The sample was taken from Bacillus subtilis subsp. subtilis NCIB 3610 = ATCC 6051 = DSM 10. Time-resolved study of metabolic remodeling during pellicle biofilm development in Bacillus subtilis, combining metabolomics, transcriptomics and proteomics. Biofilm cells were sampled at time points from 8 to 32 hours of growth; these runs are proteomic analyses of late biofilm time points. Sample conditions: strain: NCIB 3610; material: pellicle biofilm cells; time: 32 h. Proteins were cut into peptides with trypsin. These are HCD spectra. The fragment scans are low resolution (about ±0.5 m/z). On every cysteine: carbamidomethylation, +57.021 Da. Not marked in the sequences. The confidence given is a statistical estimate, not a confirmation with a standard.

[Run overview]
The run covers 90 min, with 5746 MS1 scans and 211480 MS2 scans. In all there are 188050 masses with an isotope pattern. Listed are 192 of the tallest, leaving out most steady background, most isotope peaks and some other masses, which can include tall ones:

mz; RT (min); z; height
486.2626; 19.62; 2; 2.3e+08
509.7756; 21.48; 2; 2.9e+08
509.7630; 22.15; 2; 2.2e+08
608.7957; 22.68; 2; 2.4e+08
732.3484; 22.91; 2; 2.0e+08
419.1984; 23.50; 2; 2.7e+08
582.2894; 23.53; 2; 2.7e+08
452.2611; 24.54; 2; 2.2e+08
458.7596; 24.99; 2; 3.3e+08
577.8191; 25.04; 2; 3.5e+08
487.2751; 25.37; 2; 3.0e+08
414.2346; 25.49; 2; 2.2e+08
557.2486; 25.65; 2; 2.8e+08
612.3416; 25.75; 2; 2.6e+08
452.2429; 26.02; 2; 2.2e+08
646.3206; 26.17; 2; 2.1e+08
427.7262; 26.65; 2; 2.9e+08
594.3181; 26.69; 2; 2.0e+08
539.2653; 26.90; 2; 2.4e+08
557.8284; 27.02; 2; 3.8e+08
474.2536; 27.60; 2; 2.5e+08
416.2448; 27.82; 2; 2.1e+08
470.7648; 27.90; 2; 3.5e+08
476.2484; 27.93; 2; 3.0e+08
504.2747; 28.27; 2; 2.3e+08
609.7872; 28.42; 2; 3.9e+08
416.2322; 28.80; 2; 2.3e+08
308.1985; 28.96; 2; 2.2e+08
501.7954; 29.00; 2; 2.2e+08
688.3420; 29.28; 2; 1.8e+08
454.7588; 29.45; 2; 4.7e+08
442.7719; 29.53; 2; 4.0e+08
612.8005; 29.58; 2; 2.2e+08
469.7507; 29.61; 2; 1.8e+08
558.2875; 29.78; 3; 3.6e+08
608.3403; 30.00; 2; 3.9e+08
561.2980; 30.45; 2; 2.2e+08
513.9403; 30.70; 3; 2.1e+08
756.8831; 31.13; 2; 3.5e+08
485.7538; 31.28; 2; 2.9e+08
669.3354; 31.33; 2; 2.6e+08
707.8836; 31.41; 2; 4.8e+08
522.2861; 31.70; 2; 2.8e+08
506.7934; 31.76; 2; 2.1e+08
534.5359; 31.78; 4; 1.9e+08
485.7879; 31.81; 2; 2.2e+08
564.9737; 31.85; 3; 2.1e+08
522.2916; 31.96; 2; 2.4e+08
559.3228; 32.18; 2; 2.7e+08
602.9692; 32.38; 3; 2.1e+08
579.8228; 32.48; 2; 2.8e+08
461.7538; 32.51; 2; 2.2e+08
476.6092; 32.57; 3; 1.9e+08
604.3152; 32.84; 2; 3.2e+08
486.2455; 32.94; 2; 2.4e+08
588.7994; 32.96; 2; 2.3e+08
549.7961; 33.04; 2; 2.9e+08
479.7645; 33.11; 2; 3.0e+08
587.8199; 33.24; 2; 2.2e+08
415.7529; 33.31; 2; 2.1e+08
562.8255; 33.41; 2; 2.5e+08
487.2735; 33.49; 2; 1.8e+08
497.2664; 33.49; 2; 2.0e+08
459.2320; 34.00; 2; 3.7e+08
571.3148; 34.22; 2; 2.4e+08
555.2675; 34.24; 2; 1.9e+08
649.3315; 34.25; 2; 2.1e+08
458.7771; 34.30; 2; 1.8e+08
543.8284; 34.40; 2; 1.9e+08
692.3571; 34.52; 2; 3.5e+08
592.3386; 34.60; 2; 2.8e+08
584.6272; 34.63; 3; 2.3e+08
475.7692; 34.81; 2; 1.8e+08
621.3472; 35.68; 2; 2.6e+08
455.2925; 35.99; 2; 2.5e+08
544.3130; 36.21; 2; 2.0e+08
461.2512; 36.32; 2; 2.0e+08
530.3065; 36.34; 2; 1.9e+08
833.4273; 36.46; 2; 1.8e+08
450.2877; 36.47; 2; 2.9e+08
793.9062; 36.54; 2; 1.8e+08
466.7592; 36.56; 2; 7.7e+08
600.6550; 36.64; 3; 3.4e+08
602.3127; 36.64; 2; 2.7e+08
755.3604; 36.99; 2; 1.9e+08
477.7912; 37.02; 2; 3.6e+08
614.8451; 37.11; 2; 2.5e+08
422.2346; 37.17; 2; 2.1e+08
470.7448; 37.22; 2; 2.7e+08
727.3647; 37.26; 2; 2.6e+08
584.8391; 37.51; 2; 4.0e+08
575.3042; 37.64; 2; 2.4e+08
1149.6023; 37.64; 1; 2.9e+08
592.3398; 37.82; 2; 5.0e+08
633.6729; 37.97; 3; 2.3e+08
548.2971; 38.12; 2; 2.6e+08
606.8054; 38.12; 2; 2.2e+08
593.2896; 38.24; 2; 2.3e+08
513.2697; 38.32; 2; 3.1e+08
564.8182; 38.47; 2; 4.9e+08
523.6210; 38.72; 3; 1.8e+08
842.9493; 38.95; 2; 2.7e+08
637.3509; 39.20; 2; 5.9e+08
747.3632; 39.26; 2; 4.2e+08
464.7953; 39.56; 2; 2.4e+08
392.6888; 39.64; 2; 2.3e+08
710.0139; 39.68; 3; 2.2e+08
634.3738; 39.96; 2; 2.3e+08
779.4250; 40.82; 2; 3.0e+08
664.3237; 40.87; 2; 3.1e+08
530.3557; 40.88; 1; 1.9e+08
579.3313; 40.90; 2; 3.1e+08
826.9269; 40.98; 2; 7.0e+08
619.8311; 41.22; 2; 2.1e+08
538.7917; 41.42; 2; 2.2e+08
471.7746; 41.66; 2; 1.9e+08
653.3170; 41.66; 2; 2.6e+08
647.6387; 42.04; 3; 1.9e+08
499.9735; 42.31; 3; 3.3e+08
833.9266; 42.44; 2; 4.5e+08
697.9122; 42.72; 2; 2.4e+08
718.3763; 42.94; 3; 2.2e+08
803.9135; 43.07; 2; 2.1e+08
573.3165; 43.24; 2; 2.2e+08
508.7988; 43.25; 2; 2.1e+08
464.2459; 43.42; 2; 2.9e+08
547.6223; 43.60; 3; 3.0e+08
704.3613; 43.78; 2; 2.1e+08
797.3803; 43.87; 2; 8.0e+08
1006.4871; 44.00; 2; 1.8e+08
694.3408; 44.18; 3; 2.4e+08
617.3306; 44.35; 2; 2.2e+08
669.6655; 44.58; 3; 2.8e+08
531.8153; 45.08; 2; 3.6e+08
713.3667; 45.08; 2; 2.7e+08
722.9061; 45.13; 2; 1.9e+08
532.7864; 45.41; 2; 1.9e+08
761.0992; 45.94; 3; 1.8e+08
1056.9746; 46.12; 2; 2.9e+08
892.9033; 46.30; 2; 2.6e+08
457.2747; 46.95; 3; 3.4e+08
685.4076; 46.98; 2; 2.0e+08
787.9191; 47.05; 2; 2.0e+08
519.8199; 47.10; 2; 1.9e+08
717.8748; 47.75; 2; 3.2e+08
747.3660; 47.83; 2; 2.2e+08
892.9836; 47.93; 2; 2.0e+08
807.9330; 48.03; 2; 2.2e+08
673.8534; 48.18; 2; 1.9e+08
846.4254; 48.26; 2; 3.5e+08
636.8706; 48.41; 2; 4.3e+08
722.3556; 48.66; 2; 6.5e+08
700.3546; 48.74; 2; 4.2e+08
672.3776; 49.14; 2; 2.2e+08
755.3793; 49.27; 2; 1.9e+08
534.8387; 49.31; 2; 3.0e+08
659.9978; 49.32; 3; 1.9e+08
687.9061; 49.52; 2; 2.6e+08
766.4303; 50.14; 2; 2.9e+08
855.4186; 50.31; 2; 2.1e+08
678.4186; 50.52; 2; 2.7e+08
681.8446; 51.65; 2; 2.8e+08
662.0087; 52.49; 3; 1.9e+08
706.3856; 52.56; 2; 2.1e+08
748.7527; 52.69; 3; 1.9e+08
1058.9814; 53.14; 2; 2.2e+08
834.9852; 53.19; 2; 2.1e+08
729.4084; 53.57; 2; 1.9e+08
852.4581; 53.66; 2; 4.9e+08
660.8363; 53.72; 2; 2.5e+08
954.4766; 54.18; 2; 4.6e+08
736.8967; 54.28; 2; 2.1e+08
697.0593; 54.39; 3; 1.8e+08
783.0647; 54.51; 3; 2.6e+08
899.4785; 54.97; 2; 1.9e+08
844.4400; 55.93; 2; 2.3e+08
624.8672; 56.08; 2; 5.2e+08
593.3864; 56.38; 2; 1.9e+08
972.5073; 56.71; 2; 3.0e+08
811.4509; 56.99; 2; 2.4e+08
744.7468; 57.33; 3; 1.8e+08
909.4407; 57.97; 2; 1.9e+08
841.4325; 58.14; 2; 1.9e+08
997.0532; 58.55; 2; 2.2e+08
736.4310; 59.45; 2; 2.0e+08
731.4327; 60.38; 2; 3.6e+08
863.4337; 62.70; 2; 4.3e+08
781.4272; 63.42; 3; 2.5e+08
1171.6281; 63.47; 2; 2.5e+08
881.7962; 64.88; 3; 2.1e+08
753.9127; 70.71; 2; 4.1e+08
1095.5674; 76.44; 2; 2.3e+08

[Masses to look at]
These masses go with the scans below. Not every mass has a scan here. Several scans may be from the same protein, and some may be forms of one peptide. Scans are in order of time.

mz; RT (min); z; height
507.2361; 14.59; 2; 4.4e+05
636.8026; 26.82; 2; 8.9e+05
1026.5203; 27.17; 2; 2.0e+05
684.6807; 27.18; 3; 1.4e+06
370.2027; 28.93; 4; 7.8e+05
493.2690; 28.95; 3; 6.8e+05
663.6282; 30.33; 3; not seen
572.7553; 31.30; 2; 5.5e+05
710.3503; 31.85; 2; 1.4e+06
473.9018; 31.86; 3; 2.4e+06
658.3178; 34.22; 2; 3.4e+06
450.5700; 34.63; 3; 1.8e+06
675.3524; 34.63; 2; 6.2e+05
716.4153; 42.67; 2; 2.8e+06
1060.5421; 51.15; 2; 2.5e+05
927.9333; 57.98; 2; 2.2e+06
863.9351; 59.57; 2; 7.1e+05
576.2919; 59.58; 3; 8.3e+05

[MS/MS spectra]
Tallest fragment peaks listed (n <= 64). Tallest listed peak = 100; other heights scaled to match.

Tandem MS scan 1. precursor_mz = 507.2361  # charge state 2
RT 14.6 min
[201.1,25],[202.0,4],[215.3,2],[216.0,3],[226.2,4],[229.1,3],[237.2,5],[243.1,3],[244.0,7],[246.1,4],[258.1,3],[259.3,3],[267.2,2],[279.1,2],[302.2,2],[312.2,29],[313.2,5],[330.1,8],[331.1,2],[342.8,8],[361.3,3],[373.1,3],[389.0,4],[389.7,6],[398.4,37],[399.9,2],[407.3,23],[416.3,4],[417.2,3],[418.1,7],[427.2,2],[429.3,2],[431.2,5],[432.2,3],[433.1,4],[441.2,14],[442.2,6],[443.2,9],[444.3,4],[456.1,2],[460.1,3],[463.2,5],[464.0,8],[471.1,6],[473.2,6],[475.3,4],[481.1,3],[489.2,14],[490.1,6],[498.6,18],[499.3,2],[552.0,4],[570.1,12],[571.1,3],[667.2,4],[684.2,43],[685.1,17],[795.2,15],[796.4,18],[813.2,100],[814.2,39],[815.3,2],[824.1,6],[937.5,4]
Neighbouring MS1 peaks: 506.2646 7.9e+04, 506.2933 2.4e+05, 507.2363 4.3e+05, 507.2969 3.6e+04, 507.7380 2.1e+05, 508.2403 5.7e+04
Leading candidate: SIENEEHR
Reliability: very high, 99%
Protein: Assimilatory nitrate reductase catalytic subunit (nasC, P42434)
Peaks accounted for: 201.1 b2; 302.2 a3; 312.2 y2 or b3-H2O; 330.1 b3; 398.4 y6-H2O++; 407.3 y6++; 427.2 b4-NH3; 441.2 y3; 464.0 y7++; 570.1 y4; 571.1 y4 isotope; 667.2 y5-NH3; 684.2 y5; 685.1 y5 isotope; 795.2 y6-H2O; 796.4 y6-NH3; 813.2 y6; 814.2 y6 isotope

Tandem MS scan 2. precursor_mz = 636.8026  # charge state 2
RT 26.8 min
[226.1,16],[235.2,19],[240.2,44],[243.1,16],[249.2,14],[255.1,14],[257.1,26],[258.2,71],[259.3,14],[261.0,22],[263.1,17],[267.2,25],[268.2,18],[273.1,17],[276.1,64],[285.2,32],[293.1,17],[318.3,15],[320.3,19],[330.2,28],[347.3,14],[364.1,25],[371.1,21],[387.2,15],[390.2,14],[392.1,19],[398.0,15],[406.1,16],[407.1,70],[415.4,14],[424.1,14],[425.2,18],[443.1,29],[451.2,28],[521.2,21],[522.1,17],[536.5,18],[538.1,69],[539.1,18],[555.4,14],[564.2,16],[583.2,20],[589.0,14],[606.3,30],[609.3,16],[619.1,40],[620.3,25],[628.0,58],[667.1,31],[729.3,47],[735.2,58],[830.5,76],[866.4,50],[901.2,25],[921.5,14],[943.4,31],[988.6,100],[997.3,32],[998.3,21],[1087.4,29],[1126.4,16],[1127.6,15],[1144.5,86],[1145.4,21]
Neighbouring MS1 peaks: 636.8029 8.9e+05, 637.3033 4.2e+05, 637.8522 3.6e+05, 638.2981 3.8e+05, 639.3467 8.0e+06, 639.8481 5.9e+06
Leading candidate: KGVSAYEMMEK
Reliability: very high, 99%
Protein: Assimilatory nitrate reductase catalytic subunit (nasC, P42434)
Peaks accounted for: 257.1 a3; 267.2 b3-H2O; 276.1 y2; 285.2 b3; 407.1 y3; 425.2 b5-H2O; 443.1 b5; 451.2 y7++; 521.2 y4-NH3; 538.1 y4; 539.1 y4 isotope; 606.3 b6; 628.0 prec-H2O++; 667.1 y5; 735.2 b7; 830.5 y6; 866.4 b8; 901.2 y7; 988.6 y8; 997.3 b9; 998.3 b9 isotope; 1087.4 y9; 1126.4 b10; 1144.5 y10; 1145.4 y10 isotope

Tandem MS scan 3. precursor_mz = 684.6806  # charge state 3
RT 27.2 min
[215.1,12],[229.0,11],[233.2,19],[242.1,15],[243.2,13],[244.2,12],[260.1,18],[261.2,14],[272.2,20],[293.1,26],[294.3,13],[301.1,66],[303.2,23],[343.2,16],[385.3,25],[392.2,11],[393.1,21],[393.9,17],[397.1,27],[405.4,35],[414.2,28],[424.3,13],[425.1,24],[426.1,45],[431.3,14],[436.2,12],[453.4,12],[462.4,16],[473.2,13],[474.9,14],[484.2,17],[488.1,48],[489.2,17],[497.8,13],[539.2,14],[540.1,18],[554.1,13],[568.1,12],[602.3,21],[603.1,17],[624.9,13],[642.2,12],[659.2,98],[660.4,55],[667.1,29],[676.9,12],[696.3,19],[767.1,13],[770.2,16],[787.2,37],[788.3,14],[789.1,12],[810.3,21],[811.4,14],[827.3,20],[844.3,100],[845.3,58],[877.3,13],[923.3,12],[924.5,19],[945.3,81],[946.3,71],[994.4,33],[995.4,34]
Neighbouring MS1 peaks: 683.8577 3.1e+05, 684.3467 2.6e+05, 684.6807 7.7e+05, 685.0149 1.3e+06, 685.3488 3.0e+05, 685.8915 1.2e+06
Leading candidate: IGKPYSGYGAITGQGNGQGAR
Reliability: very high, 99%
Protein: Assimilatory nitrate reductase catalytic subunit (nasC, P42434)
Peaks accounted for: 229.0 y2-NH3; 303.2 y3; 431.3 y4; 462.4 b9++; 473.2 y10++; 488.1 y5; 489.2 y5 isotope; 497.8 b10++; 554.1 b11++; 602.3 y6; 642.2 y7-NH3; 659.2 y7; 770.2 y8-NH3; 787.2 y8; 788.3 y8 isotope; 827.3 y9-NH3; 844.3 y9; 845.3 y9 isotope; 877.3 y18++; 923.3 b9; 945.3 y10; 994.4 b10

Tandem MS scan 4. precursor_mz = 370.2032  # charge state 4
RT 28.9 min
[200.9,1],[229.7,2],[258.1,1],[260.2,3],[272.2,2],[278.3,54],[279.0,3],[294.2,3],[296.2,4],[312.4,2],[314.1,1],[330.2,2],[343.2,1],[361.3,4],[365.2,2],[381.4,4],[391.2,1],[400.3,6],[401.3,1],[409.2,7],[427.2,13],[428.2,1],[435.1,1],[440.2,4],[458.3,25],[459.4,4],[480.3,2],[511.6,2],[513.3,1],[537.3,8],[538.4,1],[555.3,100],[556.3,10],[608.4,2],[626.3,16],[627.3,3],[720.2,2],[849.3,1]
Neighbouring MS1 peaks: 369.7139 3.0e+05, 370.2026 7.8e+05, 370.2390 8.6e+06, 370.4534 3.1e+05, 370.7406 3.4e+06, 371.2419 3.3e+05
Leading candidate: VWGIHQDELPRK
Reliability: high, 90%
Protein: Assimilatory nitrate reductase catalytic subunit (nasC, P42434)
Peaks accounted for: 296.2 y7+++; 361.3 b6++; 400.3 y3; 401.3 y3 isotope

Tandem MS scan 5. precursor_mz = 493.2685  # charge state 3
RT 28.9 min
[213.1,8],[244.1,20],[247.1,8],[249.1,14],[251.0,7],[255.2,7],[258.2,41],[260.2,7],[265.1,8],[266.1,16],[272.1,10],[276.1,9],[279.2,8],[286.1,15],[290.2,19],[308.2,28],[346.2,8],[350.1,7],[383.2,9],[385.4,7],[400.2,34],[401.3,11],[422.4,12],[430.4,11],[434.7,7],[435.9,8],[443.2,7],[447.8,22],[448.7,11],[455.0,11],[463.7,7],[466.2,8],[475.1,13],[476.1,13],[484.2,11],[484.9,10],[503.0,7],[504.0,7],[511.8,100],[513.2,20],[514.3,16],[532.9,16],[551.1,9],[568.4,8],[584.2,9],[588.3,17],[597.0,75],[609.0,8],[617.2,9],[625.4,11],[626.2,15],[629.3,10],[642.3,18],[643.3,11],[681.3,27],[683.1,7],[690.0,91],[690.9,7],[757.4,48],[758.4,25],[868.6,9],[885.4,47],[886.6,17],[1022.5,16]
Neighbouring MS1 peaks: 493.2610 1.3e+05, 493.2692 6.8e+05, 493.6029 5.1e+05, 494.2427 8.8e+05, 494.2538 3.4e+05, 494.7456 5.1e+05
Leading candidate: VWGIHQDELPRK
Reliability: very high, 99%
Protein: Assimilatory nitrate reductase catalytic subunit (nasC, P42434)
Peaks accounted for: 258.2 a2; 286.1 b2; 383.2 y3-NH3; 400.2 y3; 401.3 y3 isotope; 443.2 y7++; 511.8 y8++; 513.2 y4; 568.4 y9++; 597.0 y10++; 642.3 y5; 690.0 y11++; 757.4 y6; 758.4 y6 isotope; 885.4 y7; 886.6 y7 isotope; 1022.5 y8

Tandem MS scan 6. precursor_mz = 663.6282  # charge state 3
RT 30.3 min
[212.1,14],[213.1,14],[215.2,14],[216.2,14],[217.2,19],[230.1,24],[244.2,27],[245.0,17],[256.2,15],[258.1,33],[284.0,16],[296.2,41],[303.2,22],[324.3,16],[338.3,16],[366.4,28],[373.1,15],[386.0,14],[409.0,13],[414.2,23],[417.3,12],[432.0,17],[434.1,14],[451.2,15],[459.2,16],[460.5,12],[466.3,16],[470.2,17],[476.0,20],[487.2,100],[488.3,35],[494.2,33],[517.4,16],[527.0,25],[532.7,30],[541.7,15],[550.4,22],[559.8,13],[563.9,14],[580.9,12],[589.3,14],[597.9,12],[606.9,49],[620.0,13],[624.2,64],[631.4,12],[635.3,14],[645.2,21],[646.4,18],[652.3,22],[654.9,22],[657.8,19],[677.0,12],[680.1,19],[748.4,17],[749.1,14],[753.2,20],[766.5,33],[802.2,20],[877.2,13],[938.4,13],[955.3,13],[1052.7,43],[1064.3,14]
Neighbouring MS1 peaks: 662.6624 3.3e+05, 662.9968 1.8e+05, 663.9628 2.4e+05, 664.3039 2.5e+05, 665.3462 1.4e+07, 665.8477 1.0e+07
Leading candidate: EGGIHWPCPESDHPGTGR
Reliability: very high, 99%
Protein: Assimilatory nitrate reductase catalytic subunit (nasC, P42434)
Peaks accounted for: 244.2 b3 or y5++; 373.1 y4-NH3; 487.2 y5; 488.3 y5 isotope; 494.2 b5; 527.0 y10++; 606.9 y11++; 624.2 y6; 657.8 prec-H2O+++; 680.1 b6; 748.4 y13++; 955.3 y9

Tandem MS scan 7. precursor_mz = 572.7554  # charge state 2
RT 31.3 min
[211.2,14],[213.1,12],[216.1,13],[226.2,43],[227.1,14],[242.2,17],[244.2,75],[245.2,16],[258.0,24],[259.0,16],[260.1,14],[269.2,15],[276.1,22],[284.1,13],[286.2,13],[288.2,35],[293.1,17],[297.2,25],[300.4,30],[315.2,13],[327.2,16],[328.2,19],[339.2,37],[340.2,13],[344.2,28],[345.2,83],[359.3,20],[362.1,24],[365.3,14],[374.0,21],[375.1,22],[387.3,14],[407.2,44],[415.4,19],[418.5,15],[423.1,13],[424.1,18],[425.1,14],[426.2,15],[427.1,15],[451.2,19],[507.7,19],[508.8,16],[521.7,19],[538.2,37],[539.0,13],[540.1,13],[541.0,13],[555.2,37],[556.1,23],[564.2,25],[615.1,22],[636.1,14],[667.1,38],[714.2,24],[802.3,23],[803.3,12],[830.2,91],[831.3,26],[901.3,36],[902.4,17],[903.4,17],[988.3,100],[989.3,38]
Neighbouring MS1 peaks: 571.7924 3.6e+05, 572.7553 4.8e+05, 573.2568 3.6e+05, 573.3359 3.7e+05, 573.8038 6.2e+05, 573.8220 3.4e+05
Against scan 2, the neutral mass is about 128.09 Da lighter. Recurring here: that scan's y2, y3, y4, y5, y6, y7, y7++ and y8. Shifted by that mass: that scan's b5 to 315.2 (b4 here).
Leading candidate: GVSAYEMMEK
Reliability: very high, 99%
Protein: Assimilatory nitrate reductase catalytic subunit (nasC, P42434)
Peaks accounted for: 216.1 a3; 244.2 b3; 276.1 y2; 315.2 b4; 407.2 y3; 451.2 y7++; 538.2 y4; 539.0 y4 isotope; 667.1 y5; 830.2 y6; 831.3 y6 isotope; 901.3 y7; 902.4 y7 isotope; 988.3 y8; 989.3 y8 isotope

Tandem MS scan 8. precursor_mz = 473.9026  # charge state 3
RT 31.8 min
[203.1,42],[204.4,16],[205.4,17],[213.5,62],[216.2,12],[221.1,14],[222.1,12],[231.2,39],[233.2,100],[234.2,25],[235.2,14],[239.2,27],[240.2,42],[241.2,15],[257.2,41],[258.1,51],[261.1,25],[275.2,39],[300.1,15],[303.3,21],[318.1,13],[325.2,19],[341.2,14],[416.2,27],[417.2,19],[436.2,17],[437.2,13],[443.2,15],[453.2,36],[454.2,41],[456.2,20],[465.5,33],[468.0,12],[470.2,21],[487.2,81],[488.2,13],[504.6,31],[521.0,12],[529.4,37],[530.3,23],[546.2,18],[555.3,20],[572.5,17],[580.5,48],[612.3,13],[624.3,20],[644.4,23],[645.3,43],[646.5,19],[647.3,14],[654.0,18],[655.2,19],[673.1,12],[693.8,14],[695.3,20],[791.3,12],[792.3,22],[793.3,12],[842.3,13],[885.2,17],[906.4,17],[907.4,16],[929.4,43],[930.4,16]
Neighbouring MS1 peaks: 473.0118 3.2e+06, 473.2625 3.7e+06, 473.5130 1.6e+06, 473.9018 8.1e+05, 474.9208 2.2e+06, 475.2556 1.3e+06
Leading candidate: LFTESFAHPDQK
Reliability: very high, 99%
Protein: Assimilatory nitrate reductase catalytic subunit (nasC, P42434)
Peaks accounted for: 233.2 a2; 257.2 y2-H2O; 261.1 b2; 275.2 y2; 465.5 y8++; 468.0 prec-H2O+++; 487.2 y4; 488.2 y4 isotope; 580.5 y10++; 624.3 y5; 654.0 y11++; 695.3 y6; 842.3 y7; 929.4 y8; 930.4 y8 isotope

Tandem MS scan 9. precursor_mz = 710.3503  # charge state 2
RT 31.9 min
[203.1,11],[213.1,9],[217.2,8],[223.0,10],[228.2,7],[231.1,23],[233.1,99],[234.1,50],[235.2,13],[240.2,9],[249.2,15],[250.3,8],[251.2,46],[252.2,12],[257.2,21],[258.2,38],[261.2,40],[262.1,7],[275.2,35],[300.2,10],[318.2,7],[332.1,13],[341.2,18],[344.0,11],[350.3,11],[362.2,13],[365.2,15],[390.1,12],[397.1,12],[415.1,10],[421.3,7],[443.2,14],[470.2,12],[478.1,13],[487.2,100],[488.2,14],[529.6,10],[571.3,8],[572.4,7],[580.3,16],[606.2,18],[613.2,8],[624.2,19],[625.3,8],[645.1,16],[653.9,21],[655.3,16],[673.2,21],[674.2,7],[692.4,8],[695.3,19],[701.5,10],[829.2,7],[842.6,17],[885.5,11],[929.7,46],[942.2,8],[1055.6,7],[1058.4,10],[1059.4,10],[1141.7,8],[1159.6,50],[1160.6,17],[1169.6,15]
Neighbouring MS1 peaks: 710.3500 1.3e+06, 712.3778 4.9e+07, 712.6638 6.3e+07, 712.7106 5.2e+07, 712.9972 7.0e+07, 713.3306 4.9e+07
Same neutral mass as scan 8, at another charge and at about the same time. Recurring here: scan 8's y2, y4, y5, y6, y7, y8, y10++ and y11++.
Leading candidate: LFTESFAHPDQK
Reliability: very high, 99%
Protein: Assimilatory nitrate reductase catalytic subunit (nasC, P42434)
Peaks accounted for: 233.1 a2; 257.2 y2-H2O; 258.2 y2-NH3; 261.2 b2; 275.2 y2; 344.0 b3-H2O; 362.2 b3; 390.1 y3; 470.2 y4-NH3; 487.2 y4; 488.2 y4 isotope; 571.3 y10-H2O++; 580.3 y10++; 606.2 y5-H2O; 624.2 y5; 625.3 y5 isotope; 653.9 y11++; 695.3 y6; 701.5 prec-H2O++; 842.6 y7; 929.7 y8; 1058.4 y9; 1159.6 y10; 1160.6 y10 isotope

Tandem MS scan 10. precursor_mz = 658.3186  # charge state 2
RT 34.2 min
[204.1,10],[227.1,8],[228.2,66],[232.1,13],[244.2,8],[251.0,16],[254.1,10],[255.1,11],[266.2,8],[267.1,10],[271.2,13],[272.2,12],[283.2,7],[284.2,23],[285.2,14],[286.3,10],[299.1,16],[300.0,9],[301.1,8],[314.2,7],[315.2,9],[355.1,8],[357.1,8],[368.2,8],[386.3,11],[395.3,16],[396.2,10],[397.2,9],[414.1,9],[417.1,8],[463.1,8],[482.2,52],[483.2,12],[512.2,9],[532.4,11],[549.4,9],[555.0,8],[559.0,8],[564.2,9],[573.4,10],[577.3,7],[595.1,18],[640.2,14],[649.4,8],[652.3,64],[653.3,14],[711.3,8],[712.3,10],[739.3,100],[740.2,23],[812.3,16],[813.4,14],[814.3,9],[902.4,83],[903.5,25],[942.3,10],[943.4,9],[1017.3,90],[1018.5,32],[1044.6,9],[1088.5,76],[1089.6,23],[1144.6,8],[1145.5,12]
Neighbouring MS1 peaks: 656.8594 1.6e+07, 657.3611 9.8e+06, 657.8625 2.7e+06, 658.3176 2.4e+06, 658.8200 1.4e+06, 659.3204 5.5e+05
Leading candidate: GGIADYSGISYGR
Reliability: very high, 99%
Protein: Assimilatory nitrate reductase catalytic subunit (nasC, P42434)
Peaks accounted for: 228.2 b3; 232.1 y2; 271.2 a4; 299.1 b4; 395.3 y3; 414.1 b5; 482.2 y4; 483.2 y4 isotope; 595.1 y5; 649.4 prec-H2O++; 652.3 y6; 653.3 y6 isotope; 739.3 y7; 740.2 y7 isotope; 902.4 y8; 903.5 y8 isotope; 1017.3 y9; 1018.5 y9 isotope; 1088.5 y10; 1089.6 y10 isotope

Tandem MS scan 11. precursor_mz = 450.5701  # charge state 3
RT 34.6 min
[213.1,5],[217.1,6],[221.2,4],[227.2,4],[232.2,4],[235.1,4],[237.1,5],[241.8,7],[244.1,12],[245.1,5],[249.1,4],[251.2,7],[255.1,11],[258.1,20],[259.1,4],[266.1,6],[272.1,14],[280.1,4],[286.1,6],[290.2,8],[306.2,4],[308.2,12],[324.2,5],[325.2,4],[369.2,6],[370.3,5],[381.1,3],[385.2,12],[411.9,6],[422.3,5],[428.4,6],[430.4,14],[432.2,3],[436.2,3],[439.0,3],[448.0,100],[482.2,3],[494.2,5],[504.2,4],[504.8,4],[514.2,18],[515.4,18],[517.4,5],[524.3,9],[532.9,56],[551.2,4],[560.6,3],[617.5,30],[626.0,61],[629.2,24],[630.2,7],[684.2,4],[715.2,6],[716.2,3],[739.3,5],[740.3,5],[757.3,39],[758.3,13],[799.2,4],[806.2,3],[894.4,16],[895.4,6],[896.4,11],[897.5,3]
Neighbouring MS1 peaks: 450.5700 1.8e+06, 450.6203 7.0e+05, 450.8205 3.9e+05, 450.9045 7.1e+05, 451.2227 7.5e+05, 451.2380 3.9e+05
Against scan 5, the neutral mass is about 128.10 Da lighter. Recurring here: that scan's b2. Moved by the same mass: scan 5's y3 to 272.1 (y2 here), y4 to 385.2 (y3 here), y5 to 514.2 (y4 here), y6 to 629.2 (y5 here), y7 to 757.3 (y6 here).
Leading candidate: VWGIHQDELPR
Reliability: very high, 99%
Protein: Assimilatory nitrate reductase catalytic subunit (nasC, P42434)
Peaks accounted for: 255.1 y2-NH3; 258.1 a2; 272.1 y2; 286.1 b2; 385.2 y3; 448.0 y7++; 504.2 y8++; 514.2 y4; 532.9 y9++; 626.0 y10++; 629.2 y5; 630.2 y5 isotope; 757.3 y6; 758.3 y6 isotope; 894.4 y7; 895.4 y7 isotope

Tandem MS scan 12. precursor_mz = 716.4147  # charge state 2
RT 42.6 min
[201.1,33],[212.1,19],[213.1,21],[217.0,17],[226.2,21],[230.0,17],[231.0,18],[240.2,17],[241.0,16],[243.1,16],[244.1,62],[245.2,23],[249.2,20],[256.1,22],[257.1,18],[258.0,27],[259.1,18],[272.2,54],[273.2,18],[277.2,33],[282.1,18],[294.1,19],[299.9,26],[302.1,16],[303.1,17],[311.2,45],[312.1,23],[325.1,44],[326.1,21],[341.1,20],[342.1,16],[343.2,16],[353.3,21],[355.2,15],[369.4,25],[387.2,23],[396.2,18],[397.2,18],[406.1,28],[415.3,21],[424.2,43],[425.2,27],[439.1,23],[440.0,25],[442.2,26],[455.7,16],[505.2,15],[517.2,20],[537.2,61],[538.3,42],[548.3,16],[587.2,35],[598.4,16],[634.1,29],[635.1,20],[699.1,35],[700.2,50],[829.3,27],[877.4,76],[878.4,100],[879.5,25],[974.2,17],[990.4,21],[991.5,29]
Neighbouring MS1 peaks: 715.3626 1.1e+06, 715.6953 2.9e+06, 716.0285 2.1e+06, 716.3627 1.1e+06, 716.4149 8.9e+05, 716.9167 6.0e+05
Leading candidate: AALSVIPNEPPVPK
Reliability: very high, 99%
Protein: Assimilatory nitrate reductase catalytic subunit (nasC, P42434)
Peaks accounted for: 244.1 y2; 256.1 b3; 325.1 b4-H2O or y3-H2O; 343.2 y3 or b4; 424.2 b5-H2O; 442.2 b5; 537.2 y5; 877.4 y8; 878.4 b9-NH3; 879.5 b9-NH3 isotope; 990.4 y9

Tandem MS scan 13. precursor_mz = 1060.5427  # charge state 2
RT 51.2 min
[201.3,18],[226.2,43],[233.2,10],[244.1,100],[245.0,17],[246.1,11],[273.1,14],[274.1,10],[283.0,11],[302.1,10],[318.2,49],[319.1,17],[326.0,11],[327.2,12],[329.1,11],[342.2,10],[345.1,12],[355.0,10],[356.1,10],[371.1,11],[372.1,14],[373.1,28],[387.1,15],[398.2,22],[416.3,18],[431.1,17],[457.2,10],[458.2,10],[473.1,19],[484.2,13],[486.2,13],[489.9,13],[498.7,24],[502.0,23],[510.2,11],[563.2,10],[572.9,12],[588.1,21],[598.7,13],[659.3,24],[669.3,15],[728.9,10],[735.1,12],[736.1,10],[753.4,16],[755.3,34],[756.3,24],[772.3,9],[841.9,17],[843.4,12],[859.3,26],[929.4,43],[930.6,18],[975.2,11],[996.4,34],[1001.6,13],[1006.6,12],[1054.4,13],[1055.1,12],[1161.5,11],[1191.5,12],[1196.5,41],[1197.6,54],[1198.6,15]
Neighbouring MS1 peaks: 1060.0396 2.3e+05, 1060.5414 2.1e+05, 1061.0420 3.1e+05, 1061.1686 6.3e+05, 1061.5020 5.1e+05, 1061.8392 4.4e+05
Leading candidate: GLFLMCSNPAVSSPNANLVK via the M+1 peak
Reliability: moderate, 70%
Protein: Assimilatory nitrate reductase catalytic subunit (nasC, P42434), if the peptide is right
Peaks accounted for: 246.1 y2; 318.2 b3; 431.1 b4; 473.1 y4; 598.7 y12++; 755.3 y7; 929.4 y9; 930.6 y9 isotope; 1196.5 y12

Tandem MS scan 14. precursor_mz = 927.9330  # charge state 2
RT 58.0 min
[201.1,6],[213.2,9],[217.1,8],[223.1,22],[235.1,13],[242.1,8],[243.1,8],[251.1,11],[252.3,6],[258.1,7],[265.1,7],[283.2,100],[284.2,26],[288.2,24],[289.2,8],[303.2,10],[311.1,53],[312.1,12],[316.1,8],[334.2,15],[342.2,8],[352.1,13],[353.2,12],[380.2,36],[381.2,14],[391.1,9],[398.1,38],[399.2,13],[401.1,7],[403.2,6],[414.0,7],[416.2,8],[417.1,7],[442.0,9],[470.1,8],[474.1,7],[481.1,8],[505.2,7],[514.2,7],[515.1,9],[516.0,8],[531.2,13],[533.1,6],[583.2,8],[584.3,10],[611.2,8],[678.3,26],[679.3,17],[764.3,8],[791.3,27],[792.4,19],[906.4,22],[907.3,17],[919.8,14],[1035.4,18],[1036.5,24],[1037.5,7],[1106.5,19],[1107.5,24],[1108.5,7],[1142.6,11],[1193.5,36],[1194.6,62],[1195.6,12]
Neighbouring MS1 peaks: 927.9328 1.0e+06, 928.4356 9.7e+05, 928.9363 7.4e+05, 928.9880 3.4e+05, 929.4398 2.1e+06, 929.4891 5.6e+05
Leading candidate: YFSYTSAEDIFNELR
Reliability: very high, 99%
Protein: Assimilatory nitrate reductase catalytic subunit (nasC, P42434)
Peaks accounted for: 283.2 a2; 288.2 y2; 311.1 b2; 380.2 b3-H2O; 398.1 b3; 514.2 y4-NH3; 531.2 y4; 533.1 a4; 678.3 y5; 791.3 y6; 906.4 y7; 1035.4 y8; 1106.5 y9; 1193.5 y10

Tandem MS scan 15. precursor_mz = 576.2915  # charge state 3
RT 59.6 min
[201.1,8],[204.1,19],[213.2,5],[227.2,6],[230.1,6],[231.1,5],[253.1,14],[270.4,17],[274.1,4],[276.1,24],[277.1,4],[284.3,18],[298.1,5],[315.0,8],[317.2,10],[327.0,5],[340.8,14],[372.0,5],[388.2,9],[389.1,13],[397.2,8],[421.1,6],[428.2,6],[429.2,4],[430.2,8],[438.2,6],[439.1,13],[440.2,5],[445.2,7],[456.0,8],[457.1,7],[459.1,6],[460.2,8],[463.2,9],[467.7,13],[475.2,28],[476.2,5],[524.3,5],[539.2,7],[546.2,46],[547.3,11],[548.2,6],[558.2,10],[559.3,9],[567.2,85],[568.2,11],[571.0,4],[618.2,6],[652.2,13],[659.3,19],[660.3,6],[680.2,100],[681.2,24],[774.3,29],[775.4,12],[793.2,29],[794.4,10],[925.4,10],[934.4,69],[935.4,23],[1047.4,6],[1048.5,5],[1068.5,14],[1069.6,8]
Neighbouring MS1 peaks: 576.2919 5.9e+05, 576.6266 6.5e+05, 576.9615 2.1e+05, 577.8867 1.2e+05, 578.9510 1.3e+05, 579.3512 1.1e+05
Leading candidate: HDWQIICDLASALGK
Reliability: very high, 99%
Protein: Assimilatory nitrate reductase catalytic subunit (nasC, P42434)
Peaks accounted for: 204.1 y2; 253.1 b2; 284.3 b4++; 317.2 y3; 340.8 b5++; 388.2 y4; 397.2 b6++; 421.1 b3-H2O; 439.1 b3; 467.7 y9++; 475.2 y5; 476.2 y5 isotope; 524.3 y10++; 539.2 a4; 546.2 y6; 547.3 y6 isotope; 567.2 b4; 568.2 b4 isotope; 659.3 y7; 660.3 y7 isotope; 680.2 b5; 681.2 b5 isotope; 774.3 y8; 793.2 b6; 794.4 b6 isotope; 934.4 y9; 935.4 y9 isotope; 1047.4 y10; 1068.5 b8; 1069.6 b8 isotope

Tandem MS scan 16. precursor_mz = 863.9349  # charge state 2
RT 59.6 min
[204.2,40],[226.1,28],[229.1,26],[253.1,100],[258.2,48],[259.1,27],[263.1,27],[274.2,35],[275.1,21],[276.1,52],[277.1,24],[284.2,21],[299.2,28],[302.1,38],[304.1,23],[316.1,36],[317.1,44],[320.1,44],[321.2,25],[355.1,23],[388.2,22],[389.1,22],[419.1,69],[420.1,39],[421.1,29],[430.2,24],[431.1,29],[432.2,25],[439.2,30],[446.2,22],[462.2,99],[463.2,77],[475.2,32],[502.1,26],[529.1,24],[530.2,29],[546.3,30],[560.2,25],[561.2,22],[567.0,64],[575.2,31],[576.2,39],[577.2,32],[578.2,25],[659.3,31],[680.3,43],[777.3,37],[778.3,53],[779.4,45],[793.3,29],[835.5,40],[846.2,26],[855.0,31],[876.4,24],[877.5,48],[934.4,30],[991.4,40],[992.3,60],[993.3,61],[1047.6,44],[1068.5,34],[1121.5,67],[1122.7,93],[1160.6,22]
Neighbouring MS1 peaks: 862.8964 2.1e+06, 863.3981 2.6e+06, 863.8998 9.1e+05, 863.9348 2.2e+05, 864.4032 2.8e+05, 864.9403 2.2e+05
The same neutral mass as scan 15, at another charge and at about the same time. The peaks in common include that scan's y2, y3, y4, y5, y6, y7, y9 and y10.
Leading candidate: HDWQIICDLASALGK
Reliability: very high, 99%
Protein: Assimilatory nitrate reductase catalytic subunit (nasC, P42434)
Peaks accounted for: 204.2 y2; 253.1 b2; 299.2 y3-H2O; 317.1 y3; 388.2 y4; 439.2 b3; 475.2 y5; 546.3 y6; 567.0 b4; 659.3 y7; 680.3 b5; 793.3 b6; 855.0 prec-H2O++; 934.4 y9; 1047.6 y10; 1068.5 b8; 1160.6 y11

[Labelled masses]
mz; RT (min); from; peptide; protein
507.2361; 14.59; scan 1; SIENEEHR; nasC
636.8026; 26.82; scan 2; KGVSAYEMMEK; nasC
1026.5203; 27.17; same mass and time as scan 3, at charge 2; IGKPYSGYGAITGQGNGQGAR; nasC
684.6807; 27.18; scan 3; IGKPYSGYGAITGQGNGQGAR; nasC
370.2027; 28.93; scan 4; VWGIHQDELPRK; nasC
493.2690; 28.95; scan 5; VWGIHQDELPRK; nasC
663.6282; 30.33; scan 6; EGGIHWPCPESDHPGTGR; nasC
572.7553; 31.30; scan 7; GVSAYEMMEK; nasC
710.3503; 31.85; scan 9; LFTESFAHPDQK; nasC
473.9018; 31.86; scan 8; LFTESFAHPDQK; nasC
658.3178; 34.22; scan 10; GGIADYSGISYGR; nasC
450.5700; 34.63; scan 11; VWGIHQDELPR; nasC
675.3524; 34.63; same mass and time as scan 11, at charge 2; VWGIHQDELPR; nasC
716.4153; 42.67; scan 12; AALSVIPNEPPVPK; nasC
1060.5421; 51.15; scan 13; GLFLMCSNPAVSSPNANLVK via the M+1 peak (uncertain); nasC, if the peptide is right
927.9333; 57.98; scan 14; YFSYTSAEDIFNELR; nasC
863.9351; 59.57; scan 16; HDWQIICDLASALGK; nasC
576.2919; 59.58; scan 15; HDWQIICDLASALGK; nasC

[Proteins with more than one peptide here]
- Scans 1, 2, 3, 4, 5, 6, 7, 8, 9, 10, 11, 12, 14, 15 and 16: 12 peptides of Assimilatory nitrate reductase catalytic subunit (nasC, P42434). These scans cover residues 337-357, 371-378, 384-405, 493-507, 510-524, 529-541 and 545-588 of its 710 residues. Scan 13 may belong here too.